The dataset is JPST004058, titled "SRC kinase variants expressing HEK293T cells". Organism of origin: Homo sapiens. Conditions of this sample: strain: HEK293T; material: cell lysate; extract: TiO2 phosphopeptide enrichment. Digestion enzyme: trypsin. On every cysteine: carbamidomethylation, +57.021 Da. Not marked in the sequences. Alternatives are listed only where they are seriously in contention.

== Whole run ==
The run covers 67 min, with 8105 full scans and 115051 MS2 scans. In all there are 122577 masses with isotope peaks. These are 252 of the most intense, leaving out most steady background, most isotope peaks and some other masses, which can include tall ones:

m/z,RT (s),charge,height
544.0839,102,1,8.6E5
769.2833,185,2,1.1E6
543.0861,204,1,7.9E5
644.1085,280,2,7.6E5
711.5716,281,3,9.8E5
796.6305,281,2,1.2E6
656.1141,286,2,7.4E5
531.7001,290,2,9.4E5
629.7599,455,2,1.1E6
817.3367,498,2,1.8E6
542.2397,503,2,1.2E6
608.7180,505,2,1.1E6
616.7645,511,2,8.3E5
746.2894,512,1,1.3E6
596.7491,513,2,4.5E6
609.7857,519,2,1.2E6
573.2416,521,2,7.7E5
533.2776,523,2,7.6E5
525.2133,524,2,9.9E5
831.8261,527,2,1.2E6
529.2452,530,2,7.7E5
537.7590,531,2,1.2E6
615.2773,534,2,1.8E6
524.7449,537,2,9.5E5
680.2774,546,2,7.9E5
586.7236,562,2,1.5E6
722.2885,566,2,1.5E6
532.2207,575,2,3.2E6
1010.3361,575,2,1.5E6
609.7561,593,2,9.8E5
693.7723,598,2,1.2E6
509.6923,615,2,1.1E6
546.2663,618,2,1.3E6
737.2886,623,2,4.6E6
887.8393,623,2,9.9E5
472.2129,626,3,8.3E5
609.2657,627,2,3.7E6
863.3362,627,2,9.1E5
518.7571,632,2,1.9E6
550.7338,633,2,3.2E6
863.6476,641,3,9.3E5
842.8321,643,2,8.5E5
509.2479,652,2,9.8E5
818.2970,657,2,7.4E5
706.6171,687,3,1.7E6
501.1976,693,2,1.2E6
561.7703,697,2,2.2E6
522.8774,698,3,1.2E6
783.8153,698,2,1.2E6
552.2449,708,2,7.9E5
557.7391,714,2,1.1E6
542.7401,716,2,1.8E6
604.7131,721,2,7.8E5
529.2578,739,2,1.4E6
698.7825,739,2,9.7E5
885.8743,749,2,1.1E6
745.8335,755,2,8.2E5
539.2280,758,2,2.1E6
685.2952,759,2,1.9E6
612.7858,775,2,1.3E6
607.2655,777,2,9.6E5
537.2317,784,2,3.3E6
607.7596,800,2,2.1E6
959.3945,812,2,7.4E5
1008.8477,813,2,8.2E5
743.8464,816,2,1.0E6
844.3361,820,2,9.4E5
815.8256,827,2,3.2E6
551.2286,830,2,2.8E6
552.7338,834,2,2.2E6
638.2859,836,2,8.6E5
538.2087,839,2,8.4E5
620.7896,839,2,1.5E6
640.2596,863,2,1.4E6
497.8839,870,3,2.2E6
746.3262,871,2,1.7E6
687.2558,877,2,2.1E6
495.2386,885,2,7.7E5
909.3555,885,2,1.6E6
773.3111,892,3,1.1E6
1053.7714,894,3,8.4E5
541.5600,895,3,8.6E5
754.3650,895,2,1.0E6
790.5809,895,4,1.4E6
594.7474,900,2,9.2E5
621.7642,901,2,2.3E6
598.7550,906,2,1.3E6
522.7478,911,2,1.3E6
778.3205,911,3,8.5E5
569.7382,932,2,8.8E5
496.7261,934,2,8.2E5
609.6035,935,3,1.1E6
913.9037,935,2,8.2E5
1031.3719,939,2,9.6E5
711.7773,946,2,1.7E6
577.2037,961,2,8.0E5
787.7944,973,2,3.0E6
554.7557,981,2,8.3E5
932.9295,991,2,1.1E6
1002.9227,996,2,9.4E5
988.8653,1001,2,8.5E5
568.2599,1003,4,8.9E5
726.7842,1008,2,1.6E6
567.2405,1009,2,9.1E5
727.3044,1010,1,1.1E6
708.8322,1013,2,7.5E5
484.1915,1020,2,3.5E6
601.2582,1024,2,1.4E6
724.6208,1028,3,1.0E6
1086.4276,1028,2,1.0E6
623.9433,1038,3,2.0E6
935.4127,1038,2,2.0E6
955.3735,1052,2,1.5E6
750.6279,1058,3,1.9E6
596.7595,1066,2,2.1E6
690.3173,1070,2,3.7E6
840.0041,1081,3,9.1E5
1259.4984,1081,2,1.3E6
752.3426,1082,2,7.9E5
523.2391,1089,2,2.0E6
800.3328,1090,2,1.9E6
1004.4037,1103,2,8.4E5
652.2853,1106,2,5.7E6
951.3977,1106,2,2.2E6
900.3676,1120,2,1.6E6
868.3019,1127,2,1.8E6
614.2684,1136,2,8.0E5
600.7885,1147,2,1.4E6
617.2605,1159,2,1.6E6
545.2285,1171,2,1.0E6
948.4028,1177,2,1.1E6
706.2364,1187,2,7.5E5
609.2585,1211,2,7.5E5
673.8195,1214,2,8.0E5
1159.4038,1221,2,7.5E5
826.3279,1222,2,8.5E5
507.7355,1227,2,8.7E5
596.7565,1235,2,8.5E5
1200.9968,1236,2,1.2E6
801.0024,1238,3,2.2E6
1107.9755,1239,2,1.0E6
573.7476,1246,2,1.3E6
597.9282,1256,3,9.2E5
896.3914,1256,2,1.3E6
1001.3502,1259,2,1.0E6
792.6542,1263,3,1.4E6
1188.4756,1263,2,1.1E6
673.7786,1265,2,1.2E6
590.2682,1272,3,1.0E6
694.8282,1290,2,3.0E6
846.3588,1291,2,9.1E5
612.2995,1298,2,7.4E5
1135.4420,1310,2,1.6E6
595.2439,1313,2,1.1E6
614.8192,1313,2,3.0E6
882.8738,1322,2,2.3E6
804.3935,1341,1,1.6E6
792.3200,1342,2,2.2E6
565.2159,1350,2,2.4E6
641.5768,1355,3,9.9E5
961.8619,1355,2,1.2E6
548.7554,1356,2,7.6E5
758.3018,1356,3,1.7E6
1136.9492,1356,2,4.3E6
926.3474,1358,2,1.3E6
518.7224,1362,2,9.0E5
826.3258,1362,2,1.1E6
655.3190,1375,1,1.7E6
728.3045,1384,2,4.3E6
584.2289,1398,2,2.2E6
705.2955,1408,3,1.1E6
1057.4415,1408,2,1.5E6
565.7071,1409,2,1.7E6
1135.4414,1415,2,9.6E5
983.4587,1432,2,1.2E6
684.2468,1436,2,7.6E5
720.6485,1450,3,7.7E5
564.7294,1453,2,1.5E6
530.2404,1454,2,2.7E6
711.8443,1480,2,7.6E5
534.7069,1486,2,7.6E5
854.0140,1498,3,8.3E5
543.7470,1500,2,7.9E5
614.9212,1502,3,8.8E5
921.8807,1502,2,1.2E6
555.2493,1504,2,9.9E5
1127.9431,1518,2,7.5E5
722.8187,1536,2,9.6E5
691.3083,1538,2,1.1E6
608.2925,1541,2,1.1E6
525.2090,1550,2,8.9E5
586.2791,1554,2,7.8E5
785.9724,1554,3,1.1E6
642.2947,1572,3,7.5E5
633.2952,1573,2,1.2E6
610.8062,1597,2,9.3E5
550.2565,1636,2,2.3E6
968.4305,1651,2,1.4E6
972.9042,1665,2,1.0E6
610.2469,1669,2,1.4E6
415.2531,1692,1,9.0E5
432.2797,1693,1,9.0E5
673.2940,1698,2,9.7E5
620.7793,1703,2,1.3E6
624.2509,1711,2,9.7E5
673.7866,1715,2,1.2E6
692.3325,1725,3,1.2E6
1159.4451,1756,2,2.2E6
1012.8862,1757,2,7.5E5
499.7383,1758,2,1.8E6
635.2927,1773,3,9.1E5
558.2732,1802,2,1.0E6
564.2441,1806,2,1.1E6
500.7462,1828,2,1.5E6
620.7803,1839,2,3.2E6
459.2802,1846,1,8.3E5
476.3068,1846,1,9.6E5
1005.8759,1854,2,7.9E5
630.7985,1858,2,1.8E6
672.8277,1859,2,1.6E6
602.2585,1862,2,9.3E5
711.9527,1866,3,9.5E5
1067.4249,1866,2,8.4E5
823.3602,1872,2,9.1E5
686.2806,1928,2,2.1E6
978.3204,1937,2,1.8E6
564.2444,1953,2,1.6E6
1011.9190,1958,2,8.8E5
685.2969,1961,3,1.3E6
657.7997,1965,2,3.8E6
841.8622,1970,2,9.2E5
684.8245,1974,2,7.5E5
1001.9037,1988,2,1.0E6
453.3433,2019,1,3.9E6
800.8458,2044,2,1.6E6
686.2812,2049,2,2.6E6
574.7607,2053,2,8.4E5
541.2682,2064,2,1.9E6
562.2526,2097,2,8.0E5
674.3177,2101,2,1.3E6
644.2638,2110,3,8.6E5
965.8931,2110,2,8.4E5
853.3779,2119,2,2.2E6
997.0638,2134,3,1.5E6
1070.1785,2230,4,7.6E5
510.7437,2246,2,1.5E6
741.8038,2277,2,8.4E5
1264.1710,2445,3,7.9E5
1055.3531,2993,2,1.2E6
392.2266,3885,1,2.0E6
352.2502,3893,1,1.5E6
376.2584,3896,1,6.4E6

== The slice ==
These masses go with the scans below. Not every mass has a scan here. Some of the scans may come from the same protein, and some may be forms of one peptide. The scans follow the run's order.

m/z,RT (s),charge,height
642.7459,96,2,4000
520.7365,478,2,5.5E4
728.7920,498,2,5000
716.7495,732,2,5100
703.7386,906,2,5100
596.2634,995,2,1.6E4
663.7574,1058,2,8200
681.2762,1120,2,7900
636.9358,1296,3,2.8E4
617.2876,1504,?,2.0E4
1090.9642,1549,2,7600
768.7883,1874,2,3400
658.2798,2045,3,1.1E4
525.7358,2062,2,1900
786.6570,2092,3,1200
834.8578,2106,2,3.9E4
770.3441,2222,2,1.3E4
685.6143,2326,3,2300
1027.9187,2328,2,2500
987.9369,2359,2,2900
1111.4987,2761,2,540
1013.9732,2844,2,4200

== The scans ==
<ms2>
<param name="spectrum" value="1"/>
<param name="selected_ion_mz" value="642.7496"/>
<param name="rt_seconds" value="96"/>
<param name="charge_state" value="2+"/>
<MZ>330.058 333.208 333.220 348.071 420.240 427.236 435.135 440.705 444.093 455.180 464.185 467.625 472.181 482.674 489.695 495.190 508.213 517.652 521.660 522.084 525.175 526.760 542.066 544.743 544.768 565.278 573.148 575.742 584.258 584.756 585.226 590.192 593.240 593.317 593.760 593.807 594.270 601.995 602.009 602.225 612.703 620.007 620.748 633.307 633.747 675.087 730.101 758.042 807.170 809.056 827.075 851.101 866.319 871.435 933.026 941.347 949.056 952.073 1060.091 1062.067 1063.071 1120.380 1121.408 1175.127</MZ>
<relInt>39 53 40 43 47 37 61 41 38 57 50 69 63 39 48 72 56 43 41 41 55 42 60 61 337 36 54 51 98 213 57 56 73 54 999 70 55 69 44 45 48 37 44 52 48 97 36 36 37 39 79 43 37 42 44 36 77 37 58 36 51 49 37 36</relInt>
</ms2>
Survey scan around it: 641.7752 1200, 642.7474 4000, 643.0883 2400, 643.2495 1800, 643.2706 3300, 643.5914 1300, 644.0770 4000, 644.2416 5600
Marked peaks:
333.208  y(3)
420.240  y(4)
941.347  b(9)-H3PO4
1120.380  b(10)-H2O
593.760  prec-H3PO4++
633.747  prec-H2O++
Peptide candidates:
  RESAS(ph)S(ph)SSSVK (very weak, 15%)
  RES(ph)AS(ph)SSSSVK (very weak, 10%)
  RES(ph)ASSS(ph)SSVK (very weak, 10%)
  RES(ph)ASS(ph)SSSVK (very weak, 10%)
These differ only in where the modification sits.

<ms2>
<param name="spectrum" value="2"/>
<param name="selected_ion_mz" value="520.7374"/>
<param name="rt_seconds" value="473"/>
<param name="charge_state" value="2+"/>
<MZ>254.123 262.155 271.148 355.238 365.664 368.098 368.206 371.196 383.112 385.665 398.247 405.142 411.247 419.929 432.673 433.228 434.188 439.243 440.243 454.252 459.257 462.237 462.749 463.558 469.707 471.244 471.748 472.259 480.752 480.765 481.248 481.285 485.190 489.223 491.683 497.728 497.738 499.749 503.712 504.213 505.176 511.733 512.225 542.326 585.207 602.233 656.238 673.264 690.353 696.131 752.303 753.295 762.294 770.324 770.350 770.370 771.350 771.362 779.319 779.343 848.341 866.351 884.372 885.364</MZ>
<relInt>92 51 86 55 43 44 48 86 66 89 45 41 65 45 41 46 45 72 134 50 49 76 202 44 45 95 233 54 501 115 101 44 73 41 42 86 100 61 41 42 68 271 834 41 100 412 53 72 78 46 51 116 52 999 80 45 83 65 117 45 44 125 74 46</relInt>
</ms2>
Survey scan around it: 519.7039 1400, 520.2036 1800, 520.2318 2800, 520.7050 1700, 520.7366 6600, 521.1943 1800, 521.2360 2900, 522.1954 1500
Marked peaks:
262.155  y(2)
505.176  y(3)
602.233  y(4)
673.264  y(5)
770.324  y(6)
385.665  y(6)++
271.148  b(2)
368.206  b(3)
439.243  b(4)
779.319  b(6)
866.351  b(7)
585.207  y(4)-NH3
656.238  y(5)-NH3
752.303  y(6)-H2O
753.295  y(6)-NH3
254.123  b(2)-NH3
762.294  b(6)-NH3
848.341  b(7)-H2O
411.247  a(4)
471.748  prec-H3PO4++
511.733  prec-H2O++
512.225  prec-NH3++
Peptide candidates:
  NRPAPY(ph)SR (very strong, 99%)

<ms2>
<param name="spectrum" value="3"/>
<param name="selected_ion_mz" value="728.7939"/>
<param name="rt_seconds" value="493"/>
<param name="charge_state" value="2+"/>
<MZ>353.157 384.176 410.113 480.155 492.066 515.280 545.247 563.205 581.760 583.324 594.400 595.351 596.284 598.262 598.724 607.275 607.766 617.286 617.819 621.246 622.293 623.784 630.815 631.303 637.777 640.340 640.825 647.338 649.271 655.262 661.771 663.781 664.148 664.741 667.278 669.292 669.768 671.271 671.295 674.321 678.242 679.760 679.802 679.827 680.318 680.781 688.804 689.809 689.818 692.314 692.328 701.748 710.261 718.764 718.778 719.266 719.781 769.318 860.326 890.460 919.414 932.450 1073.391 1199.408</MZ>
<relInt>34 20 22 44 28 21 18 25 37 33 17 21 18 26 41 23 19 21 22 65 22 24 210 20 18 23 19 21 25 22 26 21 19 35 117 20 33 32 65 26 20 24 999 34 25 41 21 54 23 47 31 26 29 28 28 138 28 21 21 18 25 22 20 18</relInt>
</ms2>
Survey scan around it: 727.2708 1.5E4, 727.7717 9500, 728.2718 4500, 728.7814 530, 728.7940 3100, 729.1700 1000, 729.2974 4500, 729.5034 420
Marked peaks:
692.328  y(5)
621.246  y(10)++
353.157  b(4)
598.262  b(7)
674.321  y(5)-H2O
919.414  y(8)-H3PO4
607.766  y(11)-H3PO4++
667.278  b(8)-H3PO4
679.802  prec-H3PO4++
719.781  prec-H2O++
Peptide candidates:
  SGAHSSAS(ph)PPRS(ph)R (strong, 95%)

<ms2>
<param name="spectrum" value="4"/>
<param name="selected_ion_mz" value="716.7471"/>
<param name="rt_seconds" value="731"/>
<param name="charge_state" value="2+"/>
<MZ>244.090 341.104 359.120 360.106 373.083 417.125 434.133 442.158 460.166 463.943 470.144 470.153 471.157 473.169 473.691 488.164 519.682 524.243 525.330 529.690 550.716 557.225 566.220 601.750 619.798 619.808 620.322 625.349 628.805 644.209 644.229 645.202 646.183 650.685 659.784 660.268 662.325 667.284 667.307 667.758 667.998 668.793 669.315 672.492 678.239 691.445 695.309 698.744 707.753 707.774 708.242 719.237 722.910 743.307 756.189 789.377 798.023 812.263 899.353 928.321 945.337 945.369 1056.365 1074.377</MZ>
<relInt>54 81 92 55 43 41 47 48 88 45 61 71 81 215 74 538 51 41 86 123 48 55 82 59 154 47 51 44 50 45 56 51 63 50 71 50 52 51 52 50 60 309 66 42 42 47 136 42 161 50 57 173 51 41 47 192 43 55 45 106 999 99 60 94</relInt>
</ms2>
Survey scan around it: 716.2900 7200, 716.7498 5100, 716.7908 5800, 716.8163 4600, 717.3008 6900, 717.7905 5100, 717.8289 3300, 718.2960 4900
Marked peaks:
719.237  y(5)
945.337  y(7)
473.169  y(7)++
1074.377  y(8)
244.090  b(3)
359.120  b(4)
488.164  b(5)
928.321  y(7)-NH3
1056.365  y(8)-H2O
644.209  y(10)-NH3++
341.104  b(4)-H2O
470.153  b(5)-H2O
460.166  a(5)
667.758  prec-H3PO4++
707.753  prec-H2O++
708.242  prec-NH3++
360.106  int DDE
417.125  int GDDE
Peptide candidates:
  AGDDEPEY(ph)EDGR (strong, 90%)

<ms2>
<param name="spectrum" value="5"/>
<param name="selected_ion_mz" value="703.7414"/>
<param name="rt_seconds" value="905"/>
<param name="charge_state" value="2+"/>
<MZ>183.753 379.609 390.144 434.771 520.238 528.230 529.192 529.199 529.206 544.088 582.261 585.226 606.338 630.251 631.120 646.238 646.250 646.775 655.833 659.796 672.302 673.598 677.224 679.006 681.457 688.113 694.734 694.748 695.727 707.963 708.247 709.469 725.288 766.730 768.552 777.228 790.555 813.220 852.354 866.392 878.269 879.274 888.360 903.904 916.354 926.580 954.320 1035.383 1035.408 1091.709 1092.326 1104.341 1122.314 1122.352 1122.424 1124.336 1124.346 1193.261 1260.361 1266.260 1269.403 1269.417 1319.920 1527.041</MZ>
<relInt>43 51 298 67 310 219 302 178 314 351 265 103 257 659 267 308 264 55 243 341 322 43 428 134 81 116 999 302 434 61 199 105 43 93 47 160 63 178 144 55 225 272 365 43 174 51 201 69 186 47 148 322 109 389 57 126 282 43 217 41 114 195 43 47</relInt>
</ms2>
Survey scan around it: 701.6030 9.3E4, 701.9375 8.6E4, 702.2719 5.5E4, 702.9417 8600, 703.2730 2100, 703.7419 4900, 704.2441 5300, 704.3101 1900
Marked peaks:
390.144  y(2)
777.228  y(5)
878.269  y(6)
1122.352  y(8)
1269.417  y(9)
529.206  b(4)
630.251  b(5)
1260.361  b(9)
1104.341  y(8)-H2O
694.734  prec-H2O++
544.088  int Y(ph)GY(ph)
631.120  int SY(ph)GY(ph)
Peptide candidates:
  HFEDTSY(ph)GY(ph)K (strong, 95%)

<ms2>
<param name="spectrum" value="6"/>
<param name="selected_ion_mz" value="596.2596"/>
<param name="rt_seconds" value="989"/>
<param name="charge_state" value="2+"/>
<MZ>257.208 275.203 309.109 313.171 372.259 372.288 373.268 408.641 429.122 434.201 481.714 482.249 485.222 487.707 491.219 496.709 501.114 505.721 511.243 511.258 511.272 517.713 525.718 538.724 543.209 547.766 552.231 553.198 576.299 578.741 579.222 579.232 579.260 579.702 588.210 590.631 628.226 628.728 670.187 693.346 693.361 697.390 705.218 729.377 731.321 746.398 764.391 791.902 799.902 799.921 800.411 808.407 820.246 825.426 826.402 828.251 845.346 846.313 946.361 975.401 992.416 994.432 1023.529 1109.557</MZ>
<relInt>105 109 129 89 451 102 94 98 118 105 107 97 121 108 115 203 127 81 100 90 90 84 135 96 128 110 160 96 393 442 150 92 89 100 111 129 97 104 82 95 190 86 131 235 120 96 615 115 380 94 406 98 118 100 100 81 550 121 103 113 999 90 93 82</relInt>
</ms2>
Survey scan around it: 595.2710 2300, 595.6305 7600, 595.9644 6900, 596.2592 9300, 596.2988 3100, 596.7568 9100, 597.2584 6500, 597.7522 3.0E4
Marked peaks:
275.203  y(2)
372.259  y(3)
845.346  y(6)
992.416  y(7)
496.709  y(7)++
705.218  b(5)
820.246  b(6)
975.401  y(7)-NH3
487.707  y(7)-H2O++
552.231  y(8)-NH3++
Peptide candidates:
  AQFDY(ph)DPKK (very strong, 99%)

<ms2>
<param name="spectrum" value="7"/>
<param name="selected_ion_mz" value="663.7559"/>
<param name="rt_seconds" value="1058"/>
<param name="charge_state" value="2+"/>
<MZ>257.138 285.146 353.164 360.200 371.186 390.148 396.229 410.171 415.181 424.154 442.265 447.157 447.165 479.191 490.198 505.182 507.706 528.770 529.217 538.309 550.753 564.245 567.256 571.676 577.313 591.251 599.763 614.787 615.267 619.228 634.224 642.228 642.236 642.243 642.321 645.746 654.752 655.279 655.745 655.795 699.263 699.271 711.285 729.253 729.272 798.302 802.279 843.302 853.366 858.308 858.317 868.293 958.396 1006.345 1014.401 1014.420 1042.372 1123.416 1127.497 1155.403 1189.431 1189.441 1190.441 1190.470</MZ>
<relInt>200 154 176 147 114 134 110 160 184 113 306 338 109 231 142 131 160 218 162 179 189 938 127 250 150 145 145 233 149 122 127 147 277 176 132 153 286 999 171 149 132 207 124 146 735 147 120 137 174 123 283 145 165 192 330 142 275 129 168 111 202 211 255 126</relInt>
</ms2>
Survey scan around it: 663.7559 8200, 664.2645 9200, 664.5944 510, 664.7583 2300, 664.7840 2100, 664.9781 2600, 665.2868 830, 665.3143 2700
Against scan 5, this peptide measures about 79.97 Da lighter. Shared peaks include that scan's y(2). Moved by the same mass: that scan's y(6) to 798.302, y(8) to 1042.372, y(9) to 1189.441.
Marked peaks:
390.148  y(2)
447.165  y(3)
798.302  y(6)
1042.372  y(8)
1189.441  y(9)
699.271  b(6)-H2O
257.138  a(2)
654.752  prec-H2O++
1190.441  y(9) iso1
Peptide candidates:
  HFEDTSYGY(ph)K (strong, 85%)

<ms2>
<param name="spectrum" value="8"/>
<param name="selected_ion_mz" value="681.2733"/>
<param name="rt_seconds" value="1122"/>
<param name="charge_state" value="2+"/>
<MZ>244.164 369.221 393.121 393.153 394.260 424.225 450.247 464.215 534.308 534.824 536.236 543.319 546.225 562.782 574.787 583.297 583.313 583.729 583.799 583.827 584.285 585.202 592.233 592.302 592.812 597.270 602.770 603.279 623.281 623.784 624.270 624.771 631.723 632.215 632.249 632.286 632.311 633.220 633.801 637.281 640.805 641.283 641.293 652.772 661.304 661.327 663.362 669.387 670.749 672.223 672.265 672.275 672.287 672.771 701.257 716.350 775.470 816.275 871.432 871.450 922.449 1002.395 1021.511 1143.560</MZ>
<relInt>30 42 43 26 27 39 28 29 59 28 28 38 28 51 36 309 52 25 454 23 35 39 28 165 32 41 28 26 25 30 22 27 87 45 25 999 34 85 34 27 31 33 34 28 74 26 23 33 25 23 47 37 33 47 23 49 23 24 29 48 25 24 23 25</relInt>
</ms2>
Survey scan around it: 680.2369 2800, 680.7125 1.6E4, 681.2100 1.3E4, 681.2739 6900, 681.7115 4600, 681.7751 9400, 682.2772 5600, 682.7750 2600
Marked peaks:
244.164  y(2)
661.304  y(5)
871.450  y(7)
393.153  y(3)-H2O
450.247  y(4)-H3PO4
393.121  b(3)-H3PO4
716.350  b(6)-H3PO4
632.286  prec-H3PO4++
672.265  prec-H2O++
672.771  prec-NH3++
Peptide candidates:
  S(ph)RS(ph)PIIHS(ph)PK (weak, 55%)

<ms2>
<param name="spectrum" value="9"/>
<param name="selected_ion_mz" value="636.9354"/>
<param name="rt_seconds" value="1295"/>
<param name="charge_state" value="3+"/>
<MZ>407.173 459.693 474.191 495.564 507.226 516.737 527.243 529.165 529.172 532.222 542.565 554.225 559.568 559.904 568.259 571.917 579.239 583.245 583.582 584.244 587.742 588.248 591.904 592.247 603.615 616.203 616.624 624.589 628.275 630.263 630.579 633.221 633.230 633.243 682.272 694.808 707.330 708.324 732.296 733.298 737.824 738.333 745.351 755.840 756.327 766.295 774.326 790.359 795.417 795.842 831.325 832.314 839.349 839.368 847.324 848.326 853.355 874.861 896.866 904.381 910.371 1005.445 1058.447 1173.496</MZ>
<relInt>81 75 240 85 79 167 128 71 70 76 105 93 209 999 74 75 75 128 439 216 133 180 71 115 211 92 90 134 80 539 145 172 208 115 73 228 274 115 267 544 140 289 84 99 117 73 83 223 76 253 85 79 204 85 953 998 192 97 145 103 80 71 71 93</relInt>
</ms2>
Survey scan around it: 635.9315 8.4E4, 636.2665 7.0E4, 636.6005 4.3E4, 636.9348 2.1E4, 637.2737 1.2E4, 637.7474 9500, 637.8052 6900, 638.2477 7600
Marked peaks:
507.226  y(4)
1058.447  b(10)-H2O
Peptide candidates:
  NKASESSEQDYYSNMR (weak, 60%)

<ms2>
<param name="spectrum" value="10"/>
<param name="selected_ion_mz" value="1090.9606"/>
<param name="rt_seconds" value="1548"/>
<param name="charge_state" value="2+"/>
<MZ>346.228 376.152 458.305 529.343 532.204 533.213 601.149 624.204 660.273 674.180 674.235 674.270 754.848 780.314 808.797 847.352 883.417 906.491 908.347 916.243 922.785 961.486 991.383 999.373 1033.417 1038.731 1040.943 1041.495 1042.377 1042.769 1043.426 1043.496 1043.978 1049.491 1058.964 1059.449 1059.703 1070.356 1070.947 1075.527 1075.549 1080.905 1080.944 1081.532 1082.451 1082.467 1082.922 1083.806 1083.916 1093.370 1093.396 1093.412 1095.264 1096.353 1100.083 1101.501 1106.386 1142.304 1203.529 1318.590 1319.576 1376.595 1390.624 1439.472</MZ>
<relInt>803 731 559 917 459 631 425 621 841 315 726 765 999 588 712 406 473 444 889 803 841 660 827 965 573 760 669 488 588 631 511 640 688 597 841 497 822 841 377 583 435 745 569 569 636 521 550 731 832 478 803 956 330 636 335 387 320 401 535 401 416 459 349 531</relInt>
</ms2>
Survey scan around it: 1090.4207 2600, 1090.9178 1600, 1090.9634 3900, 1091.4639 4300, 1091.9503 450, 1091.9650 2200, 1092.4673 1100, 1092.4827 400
Marked peaks:
458.305  y(4)
529.343  y(5)
961.486  y(9)
1075.527  y(10)
376.152  b(3)
1106.386  b(9)
532.204  b(5)-H3PO4
660.273  b(6)-H3PO4
1042.377  b(9)-CH4SO
1082.451  prec-NH3++
Peptide candidates:
  IM(ox)DSS(ph)QNAYNEDTSALVAR (weak, 55%)
  IM(ox)DS(ph)SQNAYNEDTSALVAR (very weak, 20%)
  IM(ox)DSSQNAY(ph)NEDTSALVAR (very weak, 15%)
These differ only in where the modification sits.

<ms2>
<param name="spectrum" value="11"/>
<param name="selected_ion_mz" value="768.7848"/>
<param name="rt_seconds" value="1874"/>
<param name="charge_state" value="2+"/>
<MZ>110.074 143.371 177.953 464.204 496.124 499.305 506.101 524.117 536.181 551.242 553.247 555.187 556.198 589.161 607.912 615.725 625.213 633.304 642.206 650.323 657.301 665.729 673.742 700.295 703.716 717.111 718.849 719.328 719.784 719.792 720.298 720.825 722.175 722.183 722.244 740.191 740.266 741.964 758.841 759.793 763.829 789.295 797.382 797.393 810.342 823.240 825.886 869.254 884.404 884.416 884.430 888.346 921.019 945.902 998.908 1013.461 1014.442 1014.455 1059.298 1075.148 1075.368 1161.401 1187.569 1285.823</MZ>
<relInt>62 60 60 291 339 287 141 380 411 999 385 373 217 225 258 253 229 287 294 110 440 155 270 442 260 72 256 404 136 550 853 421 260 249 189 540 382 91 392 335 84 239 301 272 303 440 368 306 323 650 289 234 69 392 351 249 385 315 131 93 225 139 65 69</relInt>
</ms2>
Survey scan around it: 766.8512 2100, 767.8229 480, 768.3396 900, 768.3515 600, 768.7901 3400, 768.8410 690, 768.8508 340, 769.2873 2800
Marked peaks:
464.204  y(4)
551.242  y(5)
650.323  y(6)
797.382  y(7)
884.416  y(8)
1013.461  y(9)
524.117  b(3)
740.191  b(5)
506.101  b(3)-H2O
555.187  b(4)-H3PO4
642.206  b(5)-H3PO4
722.183  b(5)-H2O
789.295  b(6)-H3PO4
869.254  b(6)-H2O
888.346  b(7)-H3PO4
496.124  a(3)
719.792  prec-H3PO4++
759.793  prec-H2O++
720.298  prec-H3PO4++ iso1
Peptide candidates:
  S(ph)LY(ph)ESFVSSSDR (very strong, 99%)

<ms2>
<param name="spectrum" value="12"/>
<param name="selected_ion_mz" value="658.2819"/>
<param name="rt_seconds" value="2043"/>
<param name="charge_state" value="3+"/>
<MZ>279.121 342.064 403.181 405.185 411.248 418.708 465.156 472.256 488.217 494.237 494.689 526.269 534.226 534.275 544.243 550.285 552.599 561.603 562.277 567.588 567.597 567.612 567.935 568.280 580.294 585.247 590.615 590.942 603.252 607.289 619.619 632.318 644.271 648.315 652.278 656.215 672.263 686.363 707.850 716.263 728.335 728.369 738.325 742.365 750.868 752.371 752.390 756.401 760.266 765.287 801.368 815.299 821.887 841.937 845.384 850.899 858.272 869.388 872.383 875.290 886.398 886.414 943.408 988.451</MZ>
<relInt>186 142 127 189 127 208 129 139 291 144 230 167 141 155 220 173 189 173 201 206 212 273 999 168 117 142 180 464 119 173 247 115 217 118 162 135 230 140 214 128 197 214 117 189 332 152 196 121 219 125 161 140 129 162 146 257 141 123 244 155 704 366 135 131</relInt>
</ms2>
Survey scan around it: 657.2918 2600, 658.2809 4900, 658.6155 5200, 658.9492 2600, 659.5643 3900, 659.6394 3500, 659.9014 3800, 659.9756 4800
Marked peaks:
411.248  y(3)
526.269  y(4)
728.335  y(6)
886.398  y(8)
607.289  y(11)++
750.868  y(14)++
943.408  y(17)++
342.064  b(3)
760.266  b(7)
875.290  b(8)
869.388  y(8)-NH3
742.365  y(14)-NH3++
850.899  y(16)-H3PO4++
652.278  prec-H2O+++
403.181  int SSID
Peptide candidates:
  SSS(ph)MSSIDLVSASDDVHR (weak, 55%)
  S(ph)SSMSSIDLVSASDDVHR (very weak, 15%)
  SS(ph)SMSSIDLVSASDDVHR (very weak, 10%)
  SSSMS(ph)SIDLVSASDDVHR (very weak, 10%)
These differ only in where the modification sits.

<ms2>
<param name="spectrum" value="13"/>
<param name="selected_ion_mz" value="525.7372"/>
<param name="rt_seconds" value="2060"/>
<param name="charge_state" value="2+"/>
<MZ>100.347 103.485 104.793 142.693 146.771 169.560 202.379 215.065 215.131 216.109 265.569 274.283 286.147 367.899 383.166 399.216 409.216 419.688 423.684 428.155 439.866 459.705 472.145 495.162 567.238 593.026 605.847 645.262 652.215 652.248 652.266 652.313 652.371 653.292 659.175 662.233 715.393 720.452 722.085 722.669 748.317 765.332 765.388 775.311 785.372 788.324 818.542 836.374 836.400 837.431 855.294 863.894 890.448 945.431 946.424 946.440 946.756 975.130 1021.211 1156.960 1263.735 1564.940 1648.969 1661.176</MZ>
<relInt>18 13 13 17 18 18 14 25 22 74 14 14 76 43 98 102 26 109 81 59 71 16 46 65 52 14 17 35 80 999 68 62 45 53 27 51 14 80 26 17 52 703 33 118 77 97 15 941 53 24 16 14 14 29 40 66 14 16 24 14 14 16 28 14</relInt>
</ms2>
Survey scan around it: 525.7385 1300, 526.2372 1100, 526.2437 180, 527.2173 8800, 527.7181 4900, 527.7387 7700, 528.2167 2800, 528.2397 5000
Marked peaks:
409.216  y(3)
652.248  y(4)
765.332  y(5)
383.166  y(5)++
836.374  y(6)
748.317  y(5)-NH3
459.705  y(7)-NH3++
428.155  int AIY(ph)
Peptide candidates:
  DVAIY(ph)FSR (strong, 90%)

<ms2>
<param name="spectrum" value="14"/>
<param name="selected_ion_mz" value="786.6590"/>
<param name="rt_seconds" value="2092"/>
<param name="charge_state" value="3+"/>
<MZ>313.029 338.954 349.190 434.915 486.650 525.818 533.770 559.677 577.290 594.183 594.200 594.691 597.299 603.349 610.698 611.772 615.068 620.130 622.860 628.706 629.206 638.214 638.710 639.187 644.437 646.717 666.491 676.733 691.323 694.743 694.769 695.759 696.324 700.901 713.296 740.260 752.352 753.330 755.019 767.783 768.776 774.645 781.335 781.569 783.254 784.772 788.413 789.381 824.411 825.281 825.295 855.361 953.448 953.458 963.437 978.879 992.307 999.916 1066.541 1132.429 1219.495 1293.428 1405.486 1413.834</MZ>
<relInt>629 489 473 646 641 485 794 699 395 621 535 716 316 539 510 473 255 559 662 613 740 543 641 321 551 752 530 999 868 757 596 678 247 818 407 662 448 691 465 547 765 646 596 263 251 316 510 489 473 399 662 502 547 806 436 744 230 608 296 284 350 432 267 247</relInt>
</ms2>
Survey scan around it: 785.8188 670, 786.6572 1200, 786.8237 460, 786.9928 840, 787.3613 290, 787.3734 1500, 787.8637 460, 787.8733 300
Marked peaks:
824.411  y(7)
953.458  y(8)
1066.541  y(9)
533.770  y(9)++
577.290  y(10)++
559.677  b(8)++
646.717  b(10)++
1405.486  b(11)
767.783  b(12)++
825.295  b(13)++
855.361  y(14)-NH3++
486.650  b(7)-H2O++
594.200  b(9)-H2O++
594.691  b(9)-NH3++
638.214  b(10)-NH3++
694.743  b(11)-NH3++
638.710  b(10)-NH3++ iso1
Peptide candidates:
  EDACRDY(ph)QSSLEDLTFNSK (moderate, 65%)

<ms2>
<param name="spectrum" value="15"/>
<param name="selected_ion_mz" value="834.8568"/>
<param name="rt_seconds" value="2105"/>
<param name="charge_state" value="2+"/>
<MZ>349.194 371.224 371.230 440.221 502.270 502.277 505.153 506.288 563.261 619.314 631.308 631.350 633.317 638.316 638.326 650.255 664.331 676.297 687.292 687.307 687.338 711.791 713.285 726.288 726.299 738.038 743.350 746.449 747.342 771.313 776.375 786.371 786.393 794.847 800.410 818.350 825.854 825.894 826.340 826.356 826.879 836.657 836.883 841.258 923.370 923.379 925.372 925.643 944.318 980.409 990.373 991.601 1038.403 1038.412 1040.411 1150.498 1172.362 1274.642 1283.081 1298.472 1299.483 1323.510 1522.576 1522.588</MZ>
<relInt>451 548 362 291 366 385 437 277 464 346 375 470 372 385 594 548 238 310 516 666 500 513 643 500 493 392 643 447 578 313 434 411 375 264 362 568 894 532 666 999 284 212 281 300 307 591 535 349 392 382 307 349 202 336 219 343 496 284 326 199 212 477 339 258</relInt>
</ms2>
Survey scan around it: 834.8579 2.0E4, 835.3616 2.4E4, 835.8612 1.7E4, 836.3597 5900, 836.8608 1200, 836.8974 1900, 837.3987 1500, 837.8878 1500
Marked peaks:
349.194  y(3)
923.370  y(7)
1038.403  y(8)
1298.472  y(10)
371.230  b(3)
502.270  b(4)
631.308  b(5)
726.288  b(11)++
1522.588  b(12)
825.854  prec-H2O++
826.340  prec-NH3++
826.356  prec-H2O++ iso1
1299.483  y(10) iso1
Peptide candidates:
  KLEMEDY(ph)PSFMAK (strong, 95%)

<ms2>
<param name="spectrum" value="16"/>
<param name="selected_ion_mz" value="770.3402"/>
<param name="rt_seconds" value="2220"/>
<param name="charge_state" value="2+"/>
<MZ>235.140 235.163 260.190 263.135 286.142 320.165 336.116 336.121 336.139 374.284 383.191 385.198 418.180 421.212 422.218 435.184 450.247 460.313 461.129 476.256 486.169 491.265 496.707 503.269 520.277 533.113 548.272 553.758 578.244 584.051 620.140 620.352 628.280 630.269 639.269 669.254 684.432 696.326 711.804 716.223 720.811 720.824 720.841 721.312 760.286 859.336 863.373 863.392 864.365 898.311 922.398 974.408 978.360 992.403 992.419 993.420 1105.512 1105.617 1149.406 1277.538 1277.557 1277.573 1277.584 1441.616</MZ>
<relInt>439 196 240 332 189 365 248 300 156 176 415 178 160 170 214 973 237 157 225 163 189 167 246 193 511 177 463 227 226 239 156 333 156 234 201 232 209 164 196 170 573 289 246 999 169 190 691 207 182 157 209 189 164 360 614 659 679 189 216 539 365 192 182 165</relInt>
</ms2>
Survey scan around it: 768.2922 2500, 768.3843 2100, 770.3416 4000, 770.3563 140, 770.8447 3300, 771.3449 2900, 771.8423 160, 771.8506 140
Marked peaks:
460.313  y(4)
620.352  y(5)
863.373  y(6)
992.419  y(7)
496.707  y(7)++
1105.512  y(8)
1277.557  y(10)
639.269  y(10)++
720.811  y(11)++
263.135  b(2)
320.165  b(3)
435.184  b(4)
548.272  b(5)
974.408  y(7)-H2O
630.269  y(10)-H2O++
711.804  y(11)-H2O++
1149.406  b(9)-H2O
235.140  a(2)
520.277  a(5)
286.142  int GDI
336.121  int YGD
533.113  int EY(ph)C
620.140  int EY(ph)CS
721.312  y(11)++ iso1
993.420  y(7) iso1
Peptide candidates:
  VYGDIEY(ph)CSIIK (very strong, 99%)

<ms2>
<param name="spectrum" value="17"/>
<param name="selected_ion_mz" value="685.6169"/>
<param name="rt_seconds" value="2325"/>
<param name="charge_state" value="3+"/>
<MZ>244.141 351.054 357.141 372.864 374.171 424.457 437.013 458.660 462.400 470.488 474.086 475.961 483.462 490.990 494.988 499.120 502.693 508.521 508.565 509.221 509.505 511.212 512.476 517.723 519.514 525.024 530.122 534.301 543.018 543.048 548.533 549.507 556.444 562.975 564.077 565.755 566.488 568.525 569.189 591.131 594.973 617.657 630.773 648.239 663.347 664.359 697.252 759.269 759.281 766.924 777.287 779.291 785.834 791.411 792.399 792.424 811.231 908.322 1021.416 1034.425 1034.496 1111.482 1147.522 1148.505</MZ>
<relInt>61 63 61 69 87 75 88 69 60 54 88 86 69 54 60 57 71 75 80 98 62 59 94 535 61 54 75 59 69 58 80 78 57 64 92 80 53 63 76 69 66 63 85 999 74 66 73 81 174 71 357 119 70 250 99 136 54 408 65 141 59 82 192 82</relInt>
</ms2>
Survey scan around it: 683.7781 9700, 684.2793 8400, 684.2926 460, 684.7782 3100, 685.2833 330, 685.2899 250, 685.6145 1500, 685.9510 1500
Marked peaks:
648.239  y(5)
777.287  y(6)
908.322  y(7)
1021.416  y(8)
511.212  y(8)++
534.301  b(5)
663.347  b(6)
791.411  b(7)
1034.425  b(8)
517.723  b(8)++
1147.522  b(9)
759.269  y(6)-H2O
502.693  y(8)-NH3++
565.755  b(9)-NH3++
630.773  b(10)-H2O++
Peptide candidates:
  HPVSLEQY(ph)LMEGSY(ph)NK (strong, 90%)

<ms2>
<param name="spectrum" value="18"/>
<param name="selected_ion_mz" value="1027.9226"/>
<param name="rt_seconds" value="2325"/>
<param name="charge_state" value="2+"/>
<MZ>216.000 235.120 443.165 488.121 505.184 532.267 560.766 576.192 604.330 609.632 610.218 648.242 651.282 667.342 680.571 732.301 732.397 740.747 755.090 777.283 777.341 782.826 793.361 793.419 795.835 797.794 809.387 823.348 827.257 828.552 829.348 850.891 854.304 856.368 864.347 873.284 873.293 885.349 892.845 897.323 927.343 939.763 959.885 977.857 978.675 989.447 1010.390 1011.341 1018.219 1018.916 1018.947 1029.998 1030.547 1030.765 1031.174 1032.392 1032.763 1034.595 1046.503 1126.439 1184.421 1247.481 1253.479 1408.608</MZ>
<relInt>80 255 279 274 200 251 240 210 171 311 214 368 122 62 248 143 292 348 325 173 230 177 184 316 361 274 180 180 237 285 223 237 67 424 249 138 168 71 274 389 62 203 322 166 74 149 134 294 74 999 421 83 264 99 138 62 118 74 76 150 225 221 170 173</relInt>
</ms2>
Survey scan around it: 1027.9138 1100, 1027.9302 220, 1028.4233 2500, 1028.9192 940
Marked peaks:
648.242  y(5)
777.283  y(6)
235.120  b(2)
1018.916  prec-H2O++
Peptide candidates:
  HPVSLEQY(ph)LMEGSY(ph)NK (very weak, 35%)
  HPVS(ph)LEQYLMEGSY(ph)NK (very weak, 25%)
These differ only in where the modification sits.

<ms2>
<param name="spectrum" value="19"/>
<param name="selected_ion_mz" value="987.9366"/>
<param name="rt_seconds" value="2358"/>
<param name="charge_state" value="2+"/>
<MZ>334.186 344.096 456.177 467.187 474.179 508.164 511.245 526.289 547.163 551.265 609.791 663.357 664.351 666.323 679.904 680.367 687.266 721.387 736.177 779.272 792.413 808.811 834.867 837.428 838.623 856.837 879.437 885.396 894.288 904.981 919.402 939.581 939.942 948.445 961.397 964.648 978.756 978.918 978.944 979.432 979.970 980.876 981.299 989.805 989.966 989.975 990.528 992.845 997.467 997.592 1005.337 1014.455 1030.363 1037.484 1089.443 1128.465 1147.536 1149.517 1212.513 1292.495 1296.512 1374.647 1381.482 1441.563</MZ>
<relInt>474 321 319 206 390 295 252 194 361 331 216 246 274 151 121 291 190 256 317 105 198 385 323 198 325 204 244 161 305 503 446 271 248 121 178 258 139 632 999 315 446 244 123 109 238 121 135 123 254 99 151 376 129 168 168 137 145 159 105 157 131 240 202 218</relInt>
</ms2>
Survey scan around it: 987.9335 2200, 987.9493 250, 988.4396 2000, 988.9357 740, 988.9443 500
Marked peaks:
511.245  y(4)
1441.563  y(11)
919.402  y(15)++
334.186  b(3)
663.357  b(6)
1147.536  b(9)
978.944  prec-H2O++
979.432  prec-NH3++
Peptide candidates:
  HPVSLEQY(ph)LMEGSYNK (moderate, 75%)
  HPVS(ph)LEQYLMEGSYNK (very weak, 5%)
These differ only in where the modification sits.

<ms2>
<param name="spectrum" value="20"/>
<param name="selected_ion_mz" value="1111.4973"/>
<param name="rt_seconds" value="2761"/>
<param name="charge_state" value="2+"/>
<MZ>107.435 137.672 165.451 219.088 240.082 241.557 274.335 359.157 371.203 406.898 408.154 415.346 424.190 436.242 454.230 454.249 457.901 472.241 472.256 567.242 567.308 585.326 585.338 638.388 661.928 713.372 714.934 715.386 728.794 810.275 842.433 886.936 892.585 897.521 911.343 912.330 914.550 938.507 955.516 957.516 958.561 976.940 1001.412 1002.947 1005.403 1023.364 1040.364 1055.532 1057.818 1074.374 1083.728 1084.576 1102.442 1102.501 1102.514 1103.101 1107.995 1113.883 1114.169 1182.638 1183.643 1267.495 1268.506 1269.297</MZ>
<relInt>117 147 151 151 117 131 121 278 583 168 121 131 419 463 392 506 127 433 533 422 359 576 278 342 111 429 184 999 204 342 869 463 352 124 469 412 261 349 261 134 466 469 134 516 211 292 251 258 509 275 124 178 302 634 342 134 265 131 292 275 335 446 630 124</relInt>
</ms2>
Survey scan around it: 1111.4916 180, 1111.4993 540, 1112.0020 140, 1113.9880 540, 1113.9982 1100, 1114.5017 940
Marked peaks:
567.242  y(5)
810.275  y(6)
1040.364  y(8)
1267.495  y(10)
359.157  b(4)
472.241  b(5)
585.326  b(6)
842.433  b(8)
955.516  b(9)
1182.638  b(11)
1002.947  y(17)-NH3++
454.230  b(5)-H2O
567.308  b(6)-H2O
1102.501  prec-H2O++
1183.643  b(11) iso1
1268.506  y(10) iso1
Peptide candidates:
  EAASILQELQVETY(ph)GSM(ox)EK (very strong, 98%)

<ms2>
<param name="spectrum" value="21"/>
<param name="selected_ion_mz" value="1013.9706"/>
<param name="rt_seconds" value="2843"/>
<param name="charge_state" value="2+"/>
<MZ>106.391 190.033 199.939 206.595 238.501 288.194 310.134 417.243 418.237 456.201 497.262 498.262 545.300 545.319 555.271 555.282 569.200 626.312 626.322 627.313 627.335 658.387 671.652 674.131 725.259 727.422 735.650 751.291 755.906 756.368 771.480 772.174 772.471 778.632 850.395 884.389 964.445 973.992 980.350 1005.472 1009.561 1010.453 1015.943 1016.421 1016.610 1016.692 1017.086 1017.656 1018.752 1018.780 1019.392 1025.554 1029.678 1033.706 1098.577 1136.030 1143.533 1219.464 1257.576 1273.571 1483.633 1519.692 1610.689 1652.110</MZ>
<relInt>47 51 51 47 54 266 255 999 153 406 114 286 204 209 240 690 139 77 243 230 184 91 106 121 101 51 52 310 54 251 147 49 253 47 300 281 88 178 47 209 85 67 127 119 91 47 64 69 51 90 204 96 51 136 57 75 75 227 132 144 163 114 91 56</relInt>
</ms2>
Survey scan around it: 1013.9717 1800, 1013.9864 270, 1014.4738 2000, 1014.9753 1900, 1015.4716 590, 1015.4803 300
Marked peaks:
417.243  y(3)
545.300  y(4)
658.387  y(5)
771.480  y(6)
1143.533  y(8)
850.395  y(13)++
456.201  b(4)
555.282  b(5)
626.312  b(6)
884.389  b(8)
1610.689  b(13)
310.134  b(3)-H2O
1005.472  prec-NH3++
Peptide candidates:
  TPEQVAEEEY(ph)LLQELR (very strong, 98%)

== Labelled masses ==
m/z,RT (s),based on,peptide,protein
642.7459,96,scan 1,RESAS(ph)S(ph)SSSVK (only a guess),"DMAP1, if the peptide is right"
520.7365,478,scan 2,NRPAPY(ph)SR,ALYREF
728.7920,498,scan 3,SGAHSSAS(ph)PPRS(ph)R,NELFE
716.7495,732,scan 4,AGDDEPEY(ph)EDGR,DNMT3A
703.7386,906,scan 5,HFEDTSY(ph)GY(ph)K,SESN1
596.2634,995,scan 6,AQFDY(ph)DPKK,MPP1
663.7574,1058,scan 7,HFEDTSYGY(ph)K,SESN1
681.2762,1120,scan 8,S(ph)RS(ph)PIIHS(ph)PK (uncertain),"PCF11, if the peptide is right"
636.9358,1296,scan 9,NKASESSEQDYYSNMR (uncertain),"RBM45, if the peptide is right"
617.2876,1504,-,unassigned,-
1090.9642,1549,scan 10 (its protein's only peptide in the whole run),IM(ox)DSS(ph)QNAYNEDTSALVAR (site uncertain),GINS3 (rests on one peptide)
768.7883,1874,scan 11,S(ph)LY(ph)ESFVSSSDR,NELFE
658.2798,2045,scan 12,SSS(ph)MSSIDLVSASDDVHR (site uncertain),CERT1
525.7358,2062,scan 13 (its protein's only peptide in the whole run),DVAIY(ph)FSR,ZNF707 (rests on one peptide)
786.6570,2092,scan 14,EDACRDY(ph)QSSLEDLTFNSK (uncertain),"PCF11, if the peptide is right"
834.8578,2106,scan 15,KLEMEDY(ph)PSFMAK,AATF
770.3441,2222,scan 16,VYGDIEY(ph)CSIIK,RBM45
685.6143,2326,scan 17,HPVSLEQY(ph)LMEGSY(ph)NK,PSMD8
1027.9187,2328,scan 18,HPVSLEQY(ph)LMEGSY(ph)NK (only a guess),"PSMD8, if the peptide is right"
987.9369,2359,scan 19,HPVSLEQY(ph)LMEGSYNK (site uncertain),PSMD8
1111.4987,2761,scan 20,EAASILQELQVETY(ph)GSM(ox)EK,PSMD12
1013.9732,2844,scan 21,TPEQVAEEEY(ph)LLQELR,DMAP1

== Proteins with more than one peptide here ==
- Scans 3 and 11: 2 peptides of Negative elongation factor E (NELFE, P18615). These scans cover residues 131-142 and 174-186 of its 380 residues.